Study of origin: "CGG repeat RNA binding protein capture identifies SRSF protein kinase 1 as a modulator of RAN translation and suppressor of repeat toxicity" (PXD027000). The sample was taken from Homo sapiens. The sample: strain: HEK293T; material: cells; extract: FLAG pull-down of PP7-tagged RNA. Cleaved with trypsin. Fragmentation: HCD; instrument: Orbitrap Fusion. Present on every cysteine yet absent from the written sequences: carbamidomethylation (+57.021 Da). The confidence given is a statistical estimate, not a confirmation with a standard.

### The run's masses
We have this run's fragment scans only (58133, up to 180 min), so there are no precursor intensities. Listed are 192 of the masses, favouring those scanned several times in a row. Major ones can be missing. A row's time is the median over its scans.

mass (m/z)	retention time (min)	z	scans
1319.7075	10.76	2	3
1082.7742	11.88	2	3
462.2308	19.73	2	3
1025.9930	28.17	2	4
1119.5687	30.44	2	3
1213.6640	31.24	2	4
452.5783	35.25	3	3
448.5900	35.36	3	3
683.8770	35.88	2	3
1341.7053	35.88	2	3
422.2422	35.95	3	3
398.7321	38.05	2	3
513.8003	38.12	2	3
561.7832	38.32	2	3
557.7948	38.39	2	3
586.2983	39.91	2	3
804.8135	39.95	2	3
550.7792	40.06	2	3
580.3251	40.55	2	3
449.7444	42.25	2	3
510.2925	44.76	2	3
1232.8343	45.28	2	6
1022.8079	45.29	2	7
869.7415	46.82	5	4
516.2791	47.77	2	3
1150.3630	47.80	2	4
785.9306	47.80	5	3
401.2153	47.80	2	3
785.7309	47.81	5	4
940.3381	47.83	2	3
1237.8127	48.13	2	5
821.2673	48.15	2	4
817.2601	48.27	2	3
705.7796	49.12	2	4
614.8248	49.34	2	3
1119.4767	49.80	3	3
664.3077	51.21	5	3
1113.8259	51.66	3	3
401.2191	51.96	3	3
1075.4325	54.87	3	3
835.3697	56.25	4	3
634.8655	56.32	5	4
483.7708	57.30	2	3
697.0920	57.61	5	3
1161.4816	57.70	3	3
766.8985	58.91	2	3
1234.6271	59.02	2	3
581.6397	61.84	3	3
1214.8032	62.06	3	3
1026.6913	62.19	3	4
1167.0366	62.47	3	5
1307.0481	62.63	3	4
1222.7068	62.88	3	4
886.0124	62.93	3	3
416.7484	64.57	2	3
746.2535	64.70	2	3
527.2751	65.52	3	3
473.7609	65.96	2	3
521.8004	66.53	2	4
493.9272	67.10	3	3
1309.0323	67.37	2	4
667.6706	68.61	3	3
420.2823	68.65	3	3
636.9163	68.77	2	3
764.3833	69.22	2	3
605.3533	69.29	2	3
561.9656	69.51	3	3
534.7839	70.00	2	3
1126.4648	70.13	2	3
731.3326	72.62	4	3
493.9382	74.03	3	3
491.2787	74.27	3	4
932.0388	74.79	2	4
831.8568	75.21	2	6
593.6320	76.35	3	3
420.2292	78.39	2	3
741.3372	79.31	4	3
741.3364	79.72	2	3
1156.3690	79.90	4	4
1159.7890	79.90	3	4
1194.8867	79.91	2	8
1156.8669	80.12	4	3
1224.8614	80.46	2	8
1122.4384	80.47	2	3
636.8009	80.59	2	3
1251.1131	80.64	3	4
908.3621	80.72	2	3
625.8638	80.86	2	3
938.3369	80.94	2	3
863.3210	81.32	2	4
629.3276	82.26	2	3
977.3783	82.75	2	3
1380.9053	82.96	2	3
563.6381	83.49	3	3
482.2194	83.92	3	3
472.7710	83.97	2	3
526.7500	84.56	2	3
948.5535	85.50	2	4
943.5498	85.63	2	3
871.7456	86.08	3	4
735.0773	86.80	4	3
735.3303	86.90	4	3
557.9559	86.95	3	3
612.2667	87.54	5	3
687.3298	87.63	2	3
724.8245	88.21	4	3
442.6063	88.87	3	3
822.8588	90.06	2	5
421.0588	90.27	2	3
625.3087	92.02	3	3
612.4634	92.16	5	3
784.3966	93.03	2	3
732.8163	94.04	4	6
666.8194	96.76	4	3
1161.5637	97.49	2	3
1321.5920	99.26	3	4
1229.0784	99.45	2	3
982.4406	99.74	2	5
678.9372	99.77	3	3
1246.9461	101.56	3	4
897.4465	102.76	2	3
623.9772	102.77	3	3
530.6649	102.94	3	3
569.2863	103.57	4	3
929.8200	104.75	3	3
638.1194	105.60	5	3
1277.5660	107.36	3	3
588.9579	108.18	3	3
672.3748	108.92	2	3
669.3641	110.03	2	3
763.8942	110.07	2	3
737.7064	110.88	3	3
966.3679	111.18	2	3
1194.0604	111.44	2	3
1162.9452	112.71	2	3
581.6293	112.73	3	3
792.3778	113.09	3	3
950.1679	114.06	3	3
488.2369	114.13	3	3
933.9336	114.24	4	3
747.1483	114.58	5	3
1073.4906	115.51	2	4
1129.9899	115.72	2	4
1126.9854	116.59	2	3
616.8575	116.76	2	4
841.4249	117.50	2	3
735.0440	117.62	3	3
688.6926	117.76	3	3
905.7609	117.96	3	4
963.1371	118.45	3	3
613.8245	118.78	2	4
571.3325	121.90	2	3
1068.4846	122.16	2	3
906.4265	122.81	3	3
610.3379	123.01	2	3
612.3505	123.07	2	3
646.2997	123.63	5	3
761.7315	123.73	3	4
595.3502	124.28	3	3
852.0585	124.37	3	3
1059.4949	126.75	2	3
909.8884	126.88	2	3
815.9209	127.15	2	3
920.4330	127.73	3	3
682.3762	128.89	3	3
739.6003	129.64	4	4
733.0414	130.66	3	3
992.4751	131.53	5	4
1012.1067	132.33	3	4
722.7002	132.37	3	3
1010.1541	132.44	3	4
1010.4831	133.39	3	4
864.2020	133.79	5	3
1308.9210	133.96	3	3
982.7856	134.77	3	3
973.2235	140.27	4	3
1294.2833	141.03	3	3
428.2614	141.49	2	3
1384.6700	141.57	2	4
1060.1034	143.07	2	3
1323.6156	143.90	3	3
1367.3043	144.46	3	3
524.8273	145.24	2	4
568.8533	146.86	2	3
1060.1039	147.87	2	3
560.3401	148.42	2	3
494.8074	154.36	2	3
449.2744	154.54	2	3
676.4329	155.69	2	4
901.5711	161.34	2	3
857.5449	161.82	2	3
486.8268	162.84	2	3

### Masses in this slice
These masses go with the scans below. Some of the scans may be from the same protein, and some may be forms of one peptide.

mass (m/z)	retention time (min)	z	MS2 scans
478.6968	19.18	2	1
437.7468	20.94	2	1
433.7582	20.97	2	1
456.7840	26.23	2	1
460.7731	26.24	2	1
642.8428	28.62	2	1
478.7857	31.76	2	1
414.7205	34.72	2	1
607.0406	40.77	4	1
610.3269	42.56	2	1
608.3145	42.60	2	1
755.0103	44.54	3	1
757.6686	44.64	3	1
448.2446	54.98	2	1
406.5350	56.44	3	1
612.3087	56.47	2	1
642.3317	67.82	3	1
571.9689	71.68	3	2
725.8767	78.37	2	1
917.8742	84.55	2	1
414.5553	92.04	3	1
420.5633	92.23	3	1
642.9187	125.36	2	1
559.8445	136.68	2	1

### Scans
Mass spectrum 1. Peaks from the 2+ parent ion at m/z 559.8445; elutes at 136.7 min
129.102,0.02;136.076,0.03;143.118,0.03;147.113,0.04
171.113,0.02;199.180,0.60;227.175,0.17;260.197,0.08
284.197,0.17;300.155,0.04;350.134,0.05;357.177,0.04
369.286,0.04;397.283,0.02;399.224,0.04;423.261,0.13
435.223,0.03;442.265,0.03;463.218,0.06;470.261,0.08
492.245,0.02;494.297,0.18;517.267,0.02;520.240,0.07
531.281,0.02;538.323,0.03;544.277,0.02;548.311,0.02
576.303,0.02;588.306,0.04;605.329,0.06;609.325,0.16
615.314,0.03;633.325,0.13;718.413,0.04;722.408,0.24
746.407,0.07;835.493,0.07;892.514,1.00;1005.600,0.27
Proposed sequence: ILGLLDAYLK
Certainty: secure
Protein: Elongation factor 1-gamma (EEF1G, P26641)
Annotated peaks:
892.514	y(8)
199.180	a(2)
1005.600	y(9)
722.408	y(6)
494.297	y(4)
227.175	b(2)
284.197	b(3)
609.325	y(5)
423.261	y(3)
260.197	y(2)
835.493	y(7)
463.218	internal LDAY
350.134	internal DAY
300.155	internal LDA
147.113	y(1)
399.224	internal GLLD
369.286	a(4)
143.118	internal LG-CO
136.076	imm(Y)
171.113	internal LG
129.102	y(1)-H2O
397.283	b(4)

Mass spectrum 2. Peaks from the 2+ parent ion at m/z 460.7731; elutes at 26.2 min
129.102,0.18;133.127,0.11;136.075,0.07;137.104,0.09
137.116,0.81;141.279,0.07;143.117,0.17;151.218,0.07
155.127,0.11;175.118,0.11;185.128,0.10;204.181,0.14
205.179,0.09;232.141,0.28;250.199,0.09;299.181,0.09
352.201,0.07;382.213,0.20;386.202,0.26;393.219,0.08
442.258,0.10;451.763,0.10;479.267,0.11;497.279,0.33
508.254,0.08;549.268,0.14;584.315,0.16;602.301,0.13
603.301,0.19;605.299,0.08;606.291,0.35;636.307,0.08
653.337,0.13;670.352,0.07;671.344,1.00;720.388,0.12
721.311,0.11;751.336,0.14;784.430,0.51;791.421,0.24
Proposed sequence: K[Label:13C(6)15N(2)]ISSPTGSK[Label:13C(6)15N(2)]
Certainty: secure
Protein: Prohibitin-2 (PHB2, Q99623)
Annotated peaks:
671.344	y(7)
137.116	y(1)-H2O
784.430	y(8)
497.279	y(5)
382.213	y(4)-H2O
584.315	y(6)
653.337	y(7)-H2O
155.127	y(1)
479.267	y(5)-H2O
451.763	precursor-H2O 2+
250.199	b(2)
299.181	y(3)

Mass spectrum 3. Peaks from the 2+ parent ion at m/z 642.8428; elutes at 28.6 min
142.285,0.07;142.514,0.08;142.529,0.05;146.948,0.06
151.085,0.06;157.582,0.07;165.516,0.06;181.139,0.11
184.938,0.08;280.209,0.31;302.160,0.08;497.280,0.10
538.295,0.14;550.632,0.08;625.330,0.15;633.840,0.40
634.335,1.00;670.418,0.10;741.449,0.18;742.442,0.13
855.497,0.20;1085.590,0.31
Proposed sequence: QATENAK[Label:2H(4)]EEVR[Label:13C(6)]
Certainty: secure
Protein: Elongation factor 1-gamma (EEF1G, P26641)
Annotated peaks:
634.335	precursor-NH3 2+
633.840	precursor-H2O 2+
280.209	y(2)
1085.590	y(9)
855.497	y(7)
741.449	y(6)
538.295	y(4)
181.139	y(1)
670.418	y(5)

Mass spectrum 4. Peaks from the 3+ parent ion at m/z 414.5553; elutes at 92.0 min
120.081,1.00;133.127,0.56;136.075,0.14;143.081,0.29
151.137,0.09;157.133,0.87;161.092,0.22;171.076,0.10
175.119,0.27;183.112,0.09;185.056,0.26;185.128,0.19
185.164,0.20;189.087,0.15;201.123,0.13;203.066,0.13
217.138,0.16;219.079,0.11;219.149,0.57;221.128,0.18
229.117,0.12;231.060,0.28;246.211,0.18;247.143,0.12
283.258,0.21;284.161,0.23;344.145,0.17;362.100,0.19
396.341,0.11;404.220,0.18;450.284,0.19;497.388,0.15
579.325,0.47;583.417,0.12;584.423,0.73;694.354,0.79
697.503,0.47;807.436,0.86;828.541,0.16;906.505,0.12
Proposed sequence: STFVLDEFKR
Certainty: secure
Protein: Elongation factor 1-gamma (EEF1G, P26641)
Annotated peaks:
120.081	imm(F)
807.436	y(6)
694.354	y(5)
579.325	y(4)
175.119	y(1)
161.092	a(2)
450.284	y(3)
404.220	y(6) 2+
189.087	b(2)
906.505	y(7)
171.076	b(2)-H2O

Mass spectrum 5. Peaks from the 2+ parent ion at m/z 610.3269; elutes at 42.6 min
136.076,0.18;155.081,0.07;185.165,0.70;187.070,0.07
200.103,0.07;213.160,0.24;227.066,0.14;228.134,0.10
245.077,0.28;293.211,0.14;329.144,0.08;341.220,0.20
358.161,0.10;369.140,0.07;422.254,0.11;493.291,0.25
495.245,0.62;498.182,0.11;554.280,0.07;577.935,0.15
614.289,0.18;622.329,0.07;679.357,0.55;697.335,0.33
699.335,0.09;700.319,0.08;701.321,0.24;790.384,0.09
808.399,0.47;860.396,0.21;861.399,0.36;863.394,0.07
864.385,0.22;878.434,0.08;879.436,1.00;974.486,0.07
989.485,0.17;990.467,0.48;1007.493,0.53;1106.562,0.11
Proposed sequence: IVQAEGEAEAAK[Label:2H(4)]
Certainty: secure
Protein: Prohibitin-2 (PHB2, Q99623)
Annotated peaks:
879.436	y(9)
185.165	a(2)
495.245	y(10)-H2O 2+
679.357	y(7)
1007.493	y(10)
990.467	y(10)-NH3
808.399	y(8)
493.291	y(5)
213.160	b(2)
341.220	b(3)
989.485	y(10)-H2O
293.211	y(3)
422.254	y(4)
1106.562	y(11)
228.134	internal VQ
790.384	y(8)-H2O
329.144	internal QAE
187.070	internal EG
622.329	y(6)
200.103	internal QA

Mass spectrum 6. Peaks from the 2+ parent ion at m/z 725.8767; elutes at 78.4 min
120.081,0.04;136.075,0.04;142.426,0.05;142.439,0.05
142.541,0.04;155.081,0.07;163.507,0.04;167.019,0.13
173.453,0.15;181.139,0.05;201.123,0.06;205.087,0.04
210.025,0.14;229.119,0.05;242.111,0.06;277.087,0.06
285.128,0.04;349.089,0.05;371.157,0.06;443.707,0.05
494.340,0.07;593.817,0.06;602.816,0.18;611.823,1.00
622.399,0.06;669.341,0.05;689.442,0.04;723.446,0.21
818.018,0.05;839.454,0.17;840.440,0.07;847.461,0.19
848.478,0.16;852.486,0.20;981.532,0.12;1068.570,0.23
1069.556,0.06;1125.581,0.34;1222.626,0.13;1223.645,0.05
Proposed sequence: LDPGSEETQTLVR[Label:13C(6)]
Certainty: secure
Protein: Elongation factor 1-gamma (EEF1G, P26641)
Annotated peaks:
611.823	y(11) 2+
1125.581	y(10)
1068.570	y(9)
723.446	y(6)
852.486	y(7)
602.816	y(11)-H2O 2+
1222.626	y(11)
981.532	y(8)
494.340	y(4)
155.081	internal PG
201.123	a(2)
371.157	internal PGSE
622.399	y(5)
669.341	y(12) 2+
229.119	b(2)
181.139	y(1)

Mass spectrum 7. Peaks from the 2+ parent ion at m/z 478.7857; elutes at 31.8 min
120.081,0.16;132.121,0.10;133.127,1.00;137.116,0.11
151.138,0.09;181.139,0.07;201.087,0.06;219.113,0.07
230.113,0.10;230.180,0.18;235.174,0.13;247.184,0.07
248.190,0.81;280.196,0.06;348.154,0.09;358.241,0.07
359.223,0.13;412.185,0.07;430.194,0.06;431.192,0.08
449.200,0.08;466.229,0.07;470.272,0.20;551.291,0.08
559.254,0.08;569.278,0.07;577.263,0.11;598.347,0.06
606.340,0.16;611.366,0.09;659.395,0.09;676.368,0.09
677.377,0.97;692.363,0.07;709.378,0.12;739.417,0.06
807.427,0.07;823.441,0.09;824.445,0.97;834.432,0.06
Proposed sequence: K[Label:2H(4)]FAETQPK[Label:2H(4)]
Certainty: secure
Protein: Elongation factor 1-gamma (EEF1G, P26641)
Annotated peaks:
133.127	y(1)-H2O
824.445	y(7)
677.377	y(6)
248.190	y(2)
470.272	precursor-NH3 2+
230.180	y(2)-H2O
120.081	imm(F)
606.340	y(5)
359.223	y(3)-NH3
709.378	b(6)
230.113	internal TQ
151.138	y(1)
348.154	internal FAE
449.200	internal FAET
219.113	internal FA
358.241	y(3)-H2O
201.087	internal AE
430.194	internal AETQ
280.196	b(2)

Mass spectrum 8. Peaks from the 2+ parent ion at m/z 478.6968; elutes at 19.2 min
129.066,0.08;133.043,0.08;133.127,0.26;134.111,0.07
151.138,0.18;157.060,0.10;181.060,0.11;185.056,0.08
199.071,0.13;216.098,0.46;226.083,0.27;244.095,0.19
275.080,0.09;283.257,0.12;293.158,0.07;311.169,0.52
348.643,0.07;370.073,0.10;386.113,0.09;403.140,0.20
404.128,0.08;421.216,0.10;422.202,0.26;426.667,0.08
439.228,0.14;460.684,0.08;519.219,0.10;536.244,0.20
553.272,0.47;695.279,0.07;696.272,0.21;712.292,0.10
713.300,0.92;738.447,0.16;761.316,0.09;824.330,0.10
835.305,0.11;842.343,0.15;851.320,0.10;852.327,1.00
Proposed sequence: NECNQCK[Label:2H(4)]
Certainty: secure
Protein: RNA-binding protein FUS (FUS, P35637)
Annotated peaks:
713.300	y(5)
311.169	y(2)
553.272	y(4)
216.098	a(2)
226.083	b(2)-H2O
422.202	y(3)-NH3
133.127	y(1)-H2O
696.272	y(5)-NH3
403.140	internal CNQ
536.244	y(4)-NH3
244.095	b(2)
151.138	y(1)
842.343	y(6)
439.228	y(3)
421.216	y(3)-H2O
824.330	y(6)-H2O
386.113	b(3)-H2O
275.080	internal CN
404.128	b(3)
133.043	imm(C(cam))
293.158	y(2)-H2O
134.111	y(1)-NH3
348.643	y(5)-NH3 2+

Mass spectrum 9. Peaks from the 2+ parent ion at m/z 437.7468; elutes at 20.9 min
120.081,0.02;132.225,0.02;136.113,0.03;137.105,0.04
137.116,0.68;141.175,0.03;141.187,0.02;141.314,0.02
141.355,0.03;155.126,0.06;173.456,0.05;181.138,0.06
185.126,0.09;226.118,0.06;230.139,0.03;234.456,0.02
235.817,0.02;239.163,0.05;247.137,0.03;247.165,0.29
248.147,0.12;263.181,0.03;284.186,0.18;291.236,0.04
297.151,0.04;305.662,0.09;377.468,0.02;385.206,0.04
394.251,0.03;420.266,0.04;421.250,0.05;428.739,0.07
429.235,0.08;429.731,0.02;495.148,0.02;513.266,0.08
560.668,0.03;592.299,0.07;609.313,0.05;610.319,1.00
Proposed sequence: QK[Label:13C(6)15N(2)]PQAER[Label:13C(6)15N(4)]
Certainty: secure
Protein: Elongation factor 1-gamma (EEF1G, P26641)
Annotated peaks:
610.319	y(5)
247.165	b(2)-H2O
248.147	b(2)-NH3
185.126	y(1)
305.662	y(5) 2+
513.266	y(4)
429.235	precursor-NH3 2+
428.739	precursor-H2O 2+
592.299	y(5)-H2O
226.118	internal PQ
297.151	y(5)-NH3 2+
385.206	y(3)

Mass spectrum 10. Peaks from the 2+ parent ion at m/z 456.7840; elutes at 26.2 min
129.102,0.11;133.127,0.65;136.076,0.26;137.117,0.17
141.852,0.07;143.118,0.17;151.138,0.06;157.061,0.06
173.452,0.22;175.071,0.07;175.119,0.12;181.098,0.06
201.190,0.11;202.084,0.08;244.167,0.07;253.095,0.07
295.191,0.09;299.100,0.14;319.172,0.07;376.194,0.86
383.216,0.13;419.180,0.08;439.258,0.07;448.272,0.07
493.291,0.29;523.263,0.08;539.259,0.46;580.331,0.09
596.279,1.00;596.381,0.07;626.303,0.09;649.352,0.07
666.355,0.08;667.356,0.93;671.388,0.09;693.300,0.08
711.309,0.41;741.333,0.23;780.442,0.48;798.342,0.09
Proposed sequence: K[Label:2H(4)]ISSPTGSK[Label:2H(4)]
Certainty: secure
Protein: Prohibitin-2 (PHB2, Q99623)
Annotated peaks:
667.356	y(7)
133.127	y(1)-H2O
780.442	y(8)
493.291	y(5)
580.331	y(6)
295.191	y(3)
649.352	y(7)-H2O
448.272	precursor-NH3 2+
151.138	y(1)

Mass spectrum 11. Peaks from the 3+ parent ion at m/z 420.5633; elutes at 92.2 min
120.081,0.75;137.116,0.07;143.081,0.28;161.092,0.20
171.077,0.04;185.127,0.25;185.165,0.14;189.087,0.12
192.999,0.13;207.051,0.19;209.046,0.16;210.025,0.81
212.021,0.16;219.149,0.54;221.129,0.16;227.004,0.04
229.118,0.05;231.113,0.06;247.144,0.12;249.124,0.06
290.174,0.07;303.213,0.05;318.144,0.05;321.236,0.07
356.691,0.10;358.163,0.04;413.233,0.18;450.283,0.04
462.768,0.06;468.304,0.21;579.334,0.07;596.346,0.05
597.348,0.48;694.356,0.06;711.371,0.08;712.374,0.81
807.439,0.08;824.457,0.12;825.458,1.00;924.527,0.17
Against scan 4, the neutral mass is about 18.02 Da heavier. Recurring here: that scan's b(2). Moved by the same mass, divided by the ion's charge: that scan's y(3) to 468.304, y(4) to 597.348, y(5) to 712.374, y(6) to 825.458, y(6) 2+ to 413.233.
Proposed sequence: STFVLDEFK[Label:13C(6)15N(2)]R[Label:13C(6)15N(4)]
Certainty: secure
Protein: Elongation factor 1-gamma (EEF1G, P26641)
Annotated peaks:
825.458	y(6)
712.374	y(5)
120.081	imm(F)
219.149	internal FV-CO
597.348	y(4)
185.127	y(1)
468.304	y(3)
161.092	a(2)
413.233	y(6) 2+
924.527	y(7)
221.129	internal TF-CO
189.087	b(2)
247.144	internal FV
356.691	y(5) 2+
579.334	y(4)-H2O
290.174	y(4)-H2O 2+
321.236	y(2)
462.768	y(7) 2+
249.124	internal TF
231.113	internal TF-H2O
229.118	internal LD
318.144	b(3)-H2O
358.163	internal LDE
171.077	b(2)-H2O

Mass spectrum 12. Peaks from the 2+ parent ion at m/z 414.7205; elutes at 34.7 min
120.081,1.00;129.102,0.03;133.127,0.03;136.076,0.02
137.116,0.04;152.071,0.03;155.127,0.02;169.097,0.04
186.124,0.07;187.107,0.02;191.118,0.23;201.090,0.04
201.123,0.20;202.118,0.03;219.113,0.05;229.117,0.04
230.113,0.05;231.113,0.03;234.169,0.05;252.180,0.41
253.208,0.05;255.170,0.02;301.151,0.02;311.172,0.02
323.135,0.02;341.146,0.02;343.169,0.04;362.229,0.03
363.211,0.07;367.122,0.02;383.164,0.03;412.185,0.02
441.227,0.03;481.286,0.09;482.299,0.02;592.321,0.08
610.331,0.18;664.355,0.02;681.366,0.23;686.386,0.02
Proposed sequence: FAETQPK[Label:13C(6)15N(2)]
Certainty: secure
Protein: Elongation factor 1-gamma (EEF1G, P26641)
Annotated peaks:
120.081	imm(F)
252.180	y(2)
191.118	a(2)
681.366	y(6)
610.331	y(5)
481.286	y(4)
592.321	y(5)-H2O
363.211	y(3)-NH3
234.169	y(2)-H2O
219.113	b(2)
230.113	internal TQ
137.116	y(1)-H2O
362.229	y(3)-H2O
202.118	internal TQ-CO
155.127	y(1)

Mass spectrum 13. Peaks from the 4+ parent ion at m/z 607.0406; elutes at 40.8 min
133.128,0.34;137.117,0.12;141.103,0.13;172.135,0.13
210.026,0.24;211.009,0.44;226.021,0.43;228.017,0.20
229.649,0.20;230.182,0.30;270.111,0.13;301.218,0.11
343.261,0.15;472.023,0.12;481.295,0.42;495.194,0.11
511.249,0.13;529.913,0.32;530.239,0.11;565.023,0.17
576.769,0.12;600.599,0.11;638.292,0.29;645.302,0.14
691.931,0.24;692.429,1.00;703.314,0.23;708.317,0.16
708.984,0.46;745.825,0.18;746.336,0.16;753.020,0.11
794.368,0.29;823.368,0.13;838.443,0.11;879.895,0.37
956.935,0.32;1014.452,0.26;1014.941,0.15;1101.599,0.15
Proposed sequence: APK[Label:2H(4)]PDGPGGGPGGSHMGGNYGDDR[Label:13C(6)]R[Label:13C(6)]
Certainty: secure
Protein: RNA-binding protein FUS (FUS, P35637)
Annotated peaks:
708.984	y(22) 3+
879.895	y(18) 2+
956.935	y(20) 2+
529.913	y(15) 3+
230.182	internal PK[Label:2H(4)]
638.292	y(20) 3+
794.368	y(15) 2+
1014.452	y(21) 2+
229.649	y(3) 2+
745.825	y(14) 2+
565.023	y(23) 4+
708.317	y(13)-H2O 2+
343.261	y(2)
645.302	y(11) 2+
270.111	internal PDG
511.249	y(9) 2+
141.103	a(2)
172.135	y(2) 2+
576.769	y(10) 2+
301.218	b(3)
753.020	y(23) 3+
838.443	b(10)

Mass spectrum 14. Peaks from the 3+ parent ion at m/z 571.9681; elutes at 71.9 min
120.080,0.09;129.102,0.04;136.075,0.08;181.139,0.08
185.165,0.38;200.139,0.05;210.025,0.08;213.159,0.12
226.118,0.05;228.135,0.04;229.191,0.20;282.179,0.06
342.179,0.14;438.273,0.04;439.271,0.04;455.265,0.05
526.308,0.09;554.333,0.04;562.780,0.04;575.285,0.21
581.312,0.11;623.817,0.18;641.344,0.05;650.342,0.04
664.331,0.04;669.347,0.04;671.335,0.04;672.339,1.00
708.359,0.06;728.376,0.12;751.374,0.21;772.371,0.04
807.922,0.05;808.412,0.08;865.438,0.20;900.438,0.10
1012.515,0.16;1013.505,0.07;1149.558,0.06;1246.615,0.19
Proposed sequence: VLSAPPHFHFGQTNR[Label:13C(6)]
Certainty: secure
Protein: Elongation factor 1-gamma (EEF1G, P26641)
Annotated peaks:
672.339	y(11) 2+
185.165	a(2)
575.285	y(9) 2+
751.374	y(13) 2+
865.438	y(7)
1246.615	y(10)
623.817	y(10) 2+
1012.515	y(8)
728.376	y(6)
213.159	b(2)
581.312	y(5)
120.080	imm(F)
181.139	y(1)
1149.558	y(9)
282.179	b(3)-H2O
807.922	y(14) 2+

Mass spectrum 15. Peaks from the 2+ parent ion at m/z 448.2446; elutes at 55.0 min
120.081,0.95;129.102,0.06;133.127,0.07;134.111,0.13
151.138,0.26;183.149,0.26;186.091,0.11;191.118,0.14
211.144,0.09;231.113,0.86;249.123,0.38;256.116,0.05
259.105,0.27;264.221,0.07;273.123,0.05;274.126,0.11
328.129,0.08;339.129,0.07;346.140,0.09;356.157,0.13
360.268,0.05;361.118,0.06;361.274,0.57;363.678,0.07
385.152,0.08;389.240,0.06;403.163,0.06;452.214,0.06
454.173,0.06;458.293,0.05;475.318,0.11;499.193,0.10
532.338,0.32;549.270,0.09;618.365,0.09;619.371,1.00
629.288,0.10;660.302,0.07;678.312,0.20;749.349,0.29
Proposed sequence: EFSGNPIK[Label:2H(4)]
Certainty: secure
Protein: RNA-binding protein FUS (FUS, P35637)
Annotated peaks:
619.371	y(6)
120.081	imm(F)
361.274	y(3)
249.123	a(2)
532.338	y(5)
259.105	b(2)-H2O
183.149	internal PI-CO
151.138	y(1)
356.157	internal SGNP
134.111	y(1)-NH3
475.318	y(4)
346.140	b(3)-H2O
211.144	internal PI
264.221	y(2)
133.127	y(1)-H2O
403.163	b(4)-H2O
458.293	y(4)-NH3

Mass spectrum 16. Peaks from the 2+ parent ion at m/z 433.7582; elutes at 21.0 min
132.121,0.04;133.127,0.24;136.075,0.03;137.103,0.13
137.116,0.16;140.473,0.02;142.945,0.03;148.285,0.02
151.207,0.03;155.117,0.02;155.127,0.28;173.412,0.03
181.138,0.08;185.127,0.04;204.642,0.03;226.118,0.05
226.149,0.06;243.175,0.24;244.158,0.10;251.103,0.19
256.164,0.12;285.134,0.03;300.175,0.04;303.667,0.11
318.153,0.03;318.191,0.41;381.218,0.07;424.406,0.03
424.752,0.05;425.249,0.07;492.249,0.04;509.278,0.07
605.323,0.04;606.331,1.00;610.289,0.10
Proposed sequence: QK[Label:2H(4)]PQAER[Label:13C(6)]
Certainty: secure
Protein: Elongation factor 1-gamma (EEF1G, P26641)
Annotated peaks:
606.331	y(5)
243.175	b(2)-H2O
303.667	y(5) 2+
244.158	b(2)-NH3
181.138	y(1)
425.249	precursor-NH3 2+
509.278	y(4)
381.218	y(3)
424.752	precursor-H2O 2+
226.118	internal PQ
492.249	y(4)-NH3

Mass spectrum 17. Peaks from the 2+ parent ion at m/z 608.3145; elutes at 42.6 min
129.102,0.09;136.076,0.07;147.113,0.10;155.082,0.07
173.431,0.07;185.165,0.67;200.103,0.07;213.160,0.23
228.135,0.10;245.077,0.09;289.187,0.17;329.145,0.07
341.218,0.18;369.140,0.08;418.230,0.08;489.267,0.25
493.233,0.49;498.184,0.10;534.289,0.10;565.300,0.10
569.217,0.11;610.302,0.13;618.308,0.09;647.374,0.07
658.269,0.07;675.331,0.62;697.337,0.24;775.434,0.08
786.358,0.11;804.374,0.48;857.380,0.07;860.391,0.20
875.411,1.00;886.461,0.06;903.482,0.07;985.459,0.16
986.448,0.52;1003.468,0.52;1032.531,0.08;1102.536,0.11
Compared with scan 5, this peptide measures about 4.02 Da lighter. Recurring here: scan 5's b(2) and b(3). Shifted by that mass: scan 5's y(3) to 289.187, y(4) to 418.230, y(5) to 489.267, y(6) to 618.308, y(7) to 675.331.
Proposed sequence: IVQAEGEAEAAK
Certainty: secure
Protein: Prohibitin-2 (PHB2, Q99623)
Annotated peaks:
875.411	y(9)
185.165	a(2)
675.331	y(7)
986.448	y(10)-NH3
1003.468	y(10)
493.233	y(10)-H2O 2+
804.374	y(8)
489.267	y(5)
213.160	b(2)
341.218	b(3)
289.187	y(3)
985.459	y(10)-H2O
786.358	y(8)-H2O
1102.536	y(11)
228.135	internal VQ
147.113	y(1)
129.102	y(1)-H2O
618.308	y(6)
418.230	y(4)
329.145	internal QAE
200.103	internal QA
Apparently also in the isolation window: SPEQQLSATQK (2+), giving y(5) 534.289, y(6) 647.374, y(7) 775.434, y(9) 1032.531

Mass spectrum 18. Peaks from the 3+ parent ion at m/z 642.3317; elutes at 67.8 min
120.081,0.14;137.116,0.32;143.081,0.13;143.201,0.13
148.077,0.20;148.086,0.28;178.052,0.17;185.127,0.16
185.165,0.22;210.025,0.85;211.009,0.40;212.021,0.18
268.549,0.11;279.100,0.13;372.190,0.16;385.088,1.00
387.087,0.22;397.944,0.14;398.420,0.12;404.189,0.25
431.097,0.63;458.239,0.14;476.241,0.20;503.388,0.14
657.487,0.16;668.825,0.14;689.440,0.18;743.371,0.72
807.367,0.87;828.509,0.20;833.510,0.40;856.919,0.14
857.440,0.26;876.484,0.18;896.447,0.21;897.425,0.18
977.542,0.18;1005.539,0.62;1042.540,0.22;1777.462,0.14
Proposed sequence: VLSR[Label:13C(6)15N(4)]PNAQELPSM[Oxidation]YQR[Label:13C(6)15N(4)]
Certainty: probable
Protein: Prohibitin-2 (PHB2, Q99623)
Annotated peaks:
807.367	y(6)
743.371	y(6)-CH4SO
1005.539	b(9)
404.189	y(6) 2+
185.165	a(2)
476.241	y(3)
977.542	a(9)
876.484	b(8)
372.190	y(6)-CH4SO 2+
185.127	y(1)
458.239	y(3)-H2O
856.919	y(14) 2+

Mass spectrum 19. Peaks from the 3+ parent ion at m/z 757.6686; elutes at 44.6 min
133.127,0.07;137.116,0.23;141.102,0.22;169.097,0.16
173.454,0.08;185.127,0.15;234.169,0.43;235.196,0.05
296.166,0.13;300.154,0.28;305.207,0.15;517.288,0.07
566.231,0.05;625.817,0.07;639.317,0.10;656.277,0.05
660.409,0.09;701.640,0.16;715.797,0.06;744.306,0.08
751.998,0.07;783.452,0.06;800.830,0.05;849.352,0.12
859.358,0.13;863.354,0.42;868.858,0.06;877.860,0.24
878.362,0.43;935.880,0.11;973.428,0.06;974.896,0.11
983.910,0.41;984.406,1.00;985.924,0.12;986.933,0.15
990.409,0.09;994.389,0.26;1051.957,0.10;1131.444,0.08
Proposed sequence: APK[Label:13C(6)15N(2)]PDGPGGGPGGSHMGGNYGDDR[Label:13C(6)15N(4)]
Certainty: probable
Protein: RNA-binding protein FUS (FUS, P35637)
Annotated peaks:
234.169	internal PK[Label:13C(6)15N(2)]
878.362	y(19) 2+ 13C
863.354	y(8)
983.910	y(21) 2+
300.154	y(2)
994.389	y(9)
877.860	y(19) 2+
141.102	a(2)
701.640	y(22) 3+
169.097	b(2)
305.207	b(3)
185.127	y(1)
849.352	y(18) 2+
974.896	y(21)-H2O 2+
639.317	b(15) 2+
1051.957	y(22) 2+
1131.444	y(10)
751.998	precursor-NH3 3+
517.288	b(5)
868.858	y(19)-H2O 2+
656.277	y(21) 3+
800.830	y(17) 2+
566.231	y(10) 2+

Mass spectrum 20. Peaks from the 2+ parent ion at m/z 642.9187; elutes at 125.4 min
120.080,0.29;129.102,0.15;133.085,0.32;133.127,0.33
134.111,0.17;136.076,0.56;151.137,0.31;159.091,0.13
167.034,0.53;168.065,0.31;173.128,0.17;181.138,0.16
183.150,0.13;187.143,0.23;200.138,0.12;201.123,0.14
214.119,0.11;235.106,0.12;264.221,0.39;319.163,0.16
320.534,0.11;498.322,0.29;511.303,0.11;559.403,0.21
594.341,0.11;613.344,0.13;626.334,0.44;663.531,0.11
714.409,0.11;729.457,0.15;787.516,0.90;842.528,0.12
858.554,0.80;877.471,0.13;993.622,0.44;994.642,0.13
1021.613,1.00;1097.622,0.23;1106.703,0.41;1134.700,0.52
Proposed sequence: R[Label:13C(6)]ILGLLDAYLK[Label:2H(4)]
Certainty: secure
Protein: Elongation factor 1-gamma (EEF1G, P26641)
Annotated peaks:
1021.613	b(9)
787.516	b(7)
858.554	b(8)
136.076	imm(Y)
1134.700	b(10)
993.622	a(9)
1106.703	a(10)
264.221	y(2)
133.127	y(1)-H2O
151.137	y(1)
498.322	y(4)
559.403	b(5)
134.111	y(1)-NH3
613.344	y(5)
235.106	internal AY
511.303	b(9) 2+

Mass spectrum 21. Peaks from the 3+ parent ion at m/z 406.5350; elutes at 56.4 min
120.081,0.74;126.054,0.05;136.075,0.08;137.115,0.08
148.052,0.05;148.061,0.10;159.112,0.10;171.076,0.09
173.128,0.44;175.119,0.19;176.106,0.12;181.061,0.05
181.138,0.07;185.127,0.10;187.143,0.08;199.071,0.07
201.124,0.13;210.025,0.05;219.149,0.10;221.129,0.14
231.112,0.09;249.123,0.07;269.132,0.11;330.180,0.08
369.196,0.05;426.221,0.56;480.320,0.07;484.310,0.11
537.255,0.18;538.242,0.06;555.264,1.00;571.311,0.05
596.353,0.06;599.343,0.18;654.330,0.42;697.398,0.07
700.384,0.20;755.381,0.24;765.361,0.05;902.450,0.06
Proposed sequence: ESVFTVEGGHR
Certainty: secure
Protein: Prohibitin-2 (PHB2, Q99623)
Annotated peaks:
555.264	y(5)
120.081	imm(F)
426.221	y(4)
173.128	internal TV-CO
654.330	y(6)
755.381	y(7)
175.119	y(1)
537.255	y(5)-H2O
221.129	internal FT-CO
201.124	internal TV
269.132	y(5)-H2O 2+
231.112	internal FT-H2O
249.123	internal FT
199.071	b(2)-H2O
902.450	y(8)
538.242	y(5)-NH3
369.196	y(3)

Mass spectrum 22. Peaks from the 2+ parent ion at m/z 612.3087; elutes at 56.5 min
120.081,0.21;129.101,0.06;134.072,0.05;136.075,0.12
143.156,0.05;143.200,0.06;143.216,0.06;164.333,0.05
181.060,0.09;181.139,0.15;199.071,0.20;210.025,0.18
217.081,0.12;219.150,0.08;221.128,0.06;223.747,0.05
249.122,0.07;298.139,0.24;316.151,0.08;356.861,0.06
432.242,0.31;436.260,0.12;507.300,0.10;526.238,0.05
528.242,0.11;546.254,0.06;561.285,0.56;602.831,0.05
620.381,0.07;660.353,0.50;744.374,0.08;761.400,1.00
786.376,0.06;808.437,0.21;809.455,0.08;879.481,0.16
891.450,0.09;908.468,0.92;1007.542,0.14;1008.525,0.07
Compared with scan 21, this peptide measures about 6.02 Da heavier. Shifted by that mass: scan 21's y(1) to 181.139, y(4) to 432.242, y(5) to 561.285, y(6) to 660.353, y(7) to 761.400.
Proposed sequence: ESVFTVEGGHR[Label:13C(6)]
Certainty: secure
Protein: Prohibitin-2 (PHB2, Q99623)
Annotated peaks:
761.400	y(7)
908.468	y(8)
561.285	y(5)
660.353	y(6)
432.242	y(4)
298.139	b(3)-H2O
120.081	imm(F)
199.071	b(2)-H2O
181.139	y(1)
1007.542	y(9)
217.081	b(2)
891.450	y(8)-NH3
744.374	y(7)-NH3
316.151	b(3)
249.122	internal FT
221.128	internal FT-CO
546.254	b(5)-H2O

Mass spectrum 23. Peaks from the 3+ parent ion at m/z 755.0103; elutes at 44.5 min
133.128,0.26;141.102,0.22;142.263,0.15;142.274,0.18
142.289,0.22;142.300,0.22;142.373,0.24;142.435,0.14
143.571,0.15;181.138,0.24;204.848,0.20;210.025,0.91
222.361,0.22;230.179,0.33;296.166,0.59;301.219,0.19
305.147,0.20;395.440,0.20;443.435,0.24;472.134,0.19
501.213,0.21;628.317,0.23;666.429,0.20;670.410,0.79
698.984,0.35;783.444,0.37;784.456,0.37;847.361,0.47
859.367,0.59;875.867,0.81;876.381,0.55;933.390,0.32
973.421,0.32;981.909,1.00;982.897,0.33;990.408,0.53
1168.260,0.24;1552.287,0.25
Compared with scan 13, this peptide measures about 162.12 Da lighter. Shared peaks include that scan's b(3). Shifted by that mass, divided by the ion's charge: scan 13's y(2) to 181.138 (y(1) here), y(20) 2+ to 875.867 (y(19) 2+ here), y(21) 2+ to 933.390 (y(20) 2+ here), y(23) 3+ to 698.984 (y(22) 3+ here).
Proposed sequence: APK[Label:2H(4)]PDGPGGGPGGSHMGGNYGDDR[Label:13C(6)]
Certainty: probable
Protein: RNA-binding protein FUS (FUS, P35637)
Annotated peaks:
981.909	y(21) 2+
875.867	y(19) 2+
296.166	y(2)
859.367	y(8)
990.408	y(9)
847.361	y(18) 2+
698.984	y(22) 3+
933.390	y(20) 2+
181.138	y(1)
628.317	b(15)-H2O 2+
141.102	a(2)
301.219	b(3)

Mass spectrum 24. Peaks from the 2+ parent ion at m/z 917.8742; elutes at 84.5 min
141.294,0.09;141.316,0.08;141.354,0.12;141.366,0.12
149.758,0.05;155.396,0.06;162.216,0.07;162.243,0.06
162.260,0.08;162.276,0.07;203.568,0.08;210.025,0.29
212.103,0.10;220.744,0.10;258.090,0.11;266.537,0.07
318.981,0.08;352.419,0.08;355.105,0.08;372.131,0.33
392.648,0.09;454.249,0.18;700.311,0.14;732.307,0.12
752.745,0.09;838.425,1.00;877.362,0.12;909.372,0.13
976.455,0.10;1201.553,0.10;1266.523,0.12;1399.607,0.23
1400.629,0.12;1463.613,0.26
Proposed sequence: CPNPTCENM[Oxidation]NFSWR[Label:13C(6)]
Certainty: favoured
Protein: RNA-binding protein FUS (FUS, P35637), if the peptide is right
Annotated peaks:
372.131	b(3)
1463.613	y(11)
1399.607	y(11)-CH4SO
454.249	y(3)
700.311	y(11)-CH4SO 2+
732.307	y(11) 2+
258.090	b(2)
355.105	b(3)-NH3

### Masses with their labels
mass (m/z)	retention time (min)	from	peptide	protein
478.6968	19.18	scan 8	NECNQCK[Label:2H(4)]	FUS
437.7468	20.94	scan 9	QK[Label:13C(6)15N(2)]PQAER[Label:13C(6)15N(4)]	EEF1G
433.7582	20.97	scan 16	QK[Label:2H(4)]PQAER[Label:13C(6)]	EEF1G
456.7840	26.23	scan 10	K[Label:2H(4)]ISSPTGSK[Label:2H(4)]	PHB2
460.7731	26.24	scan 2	K[Label:13C(6)15N(2)]ISSPTGSK[Label:13C(6)15N(2)]	PHB2
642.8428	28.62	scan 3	QATENAK[Label:2H(4)]EEVR[Label:13C(6)]	EEF1G
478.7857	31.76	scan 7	K[Label:2H(4)]FAETQPK[Label:2H(4)]	EEF1G
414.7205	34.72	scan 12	FAETQPK[Label:13C(6)15N(2)]	EEF1G
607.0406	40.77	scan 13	APK[Label:2H(4)]PDGPGGGPGGSHMGGNYGDDR[Label:13C(6)]R[Label:13C(6)]	FUS
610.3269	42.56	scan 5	IVQAEGEAEAAK[Label:2H(4)]	PHB2
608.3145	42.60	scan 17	IVQAEGEAEAAK	PHB2
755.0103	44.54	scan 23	APK[Label:2H(4)]PDGPGGGPGGSHMGGNYGDDR[Label:13C(6)]	FUS
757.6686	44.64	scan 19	APK[Label:13C(6)15N(2)]PDGPGGGPGGSHMGGNYGDDR[Label:13C(6)15N(4)]	FUS
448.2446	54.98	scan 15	EFSGNPIK[Label:2H(4)]	FUS
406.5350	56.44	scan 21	ESVFTVEGGHR	PHB2
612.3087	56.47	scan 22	ESVFTVEGGHR[Label:13C(6)]	PHB2
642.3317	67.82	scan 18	VLSR[Label:13C(6)15N(4)]PNAQELPSM[Oxidation]YQR[Label:13C(6)15N(4)]	PHB2
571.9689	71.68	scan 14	VLSAPPHFHFGQTNR[Label:13C(6)]	EEF1G
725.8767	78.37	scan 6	LDPGSEETQTLVR[Label:13C(6)]	EEF1G
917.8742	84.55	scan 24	CPNPTCENM[Oxidation]NFSWR[Label:13C(6)] (uncertain)	FUS, if the peptide is right
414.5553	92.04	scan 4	STFVLDEFKR	EEF1G
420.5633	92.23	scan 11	STFVLDEFK[Label:13C(6)15N(2)]R[Label:13C(6)15N(4)]	EEF1G
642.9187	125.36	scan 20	R[Label:13C(6)]ILGLLDAYLK[Label:2H(4)]	EEF1G
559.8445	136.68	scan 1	ILGLLDAYLK	EEF1G

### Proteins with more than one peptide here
- Scans 1, 3, 4, 6, 7, 9, 11, 12, 14, 16 and 20: 9 peptides of Elongation factor 1-gamma (EEF1G, P26641). These scans cover residues 31-45, 126-147, 220-227, 242-248, 286-295 and 402-414 of its 437 residues.
- Scans 2, 5, 10, 17, 18, 21 and 22: 4 peptides of Prohibitin-2 (PHB2, Q99623). These scans cover residues 38-48, 89-97, 108-123 and 225-236 of its 299 residues.
- Scans 8, 13, 15, 19 and 23: 4 peptides of RNA-binding protein FUS (FUS, P35637). These scans cover residues 358-365 and 442-473 of its 526 residues. Scan 24 may belong here too.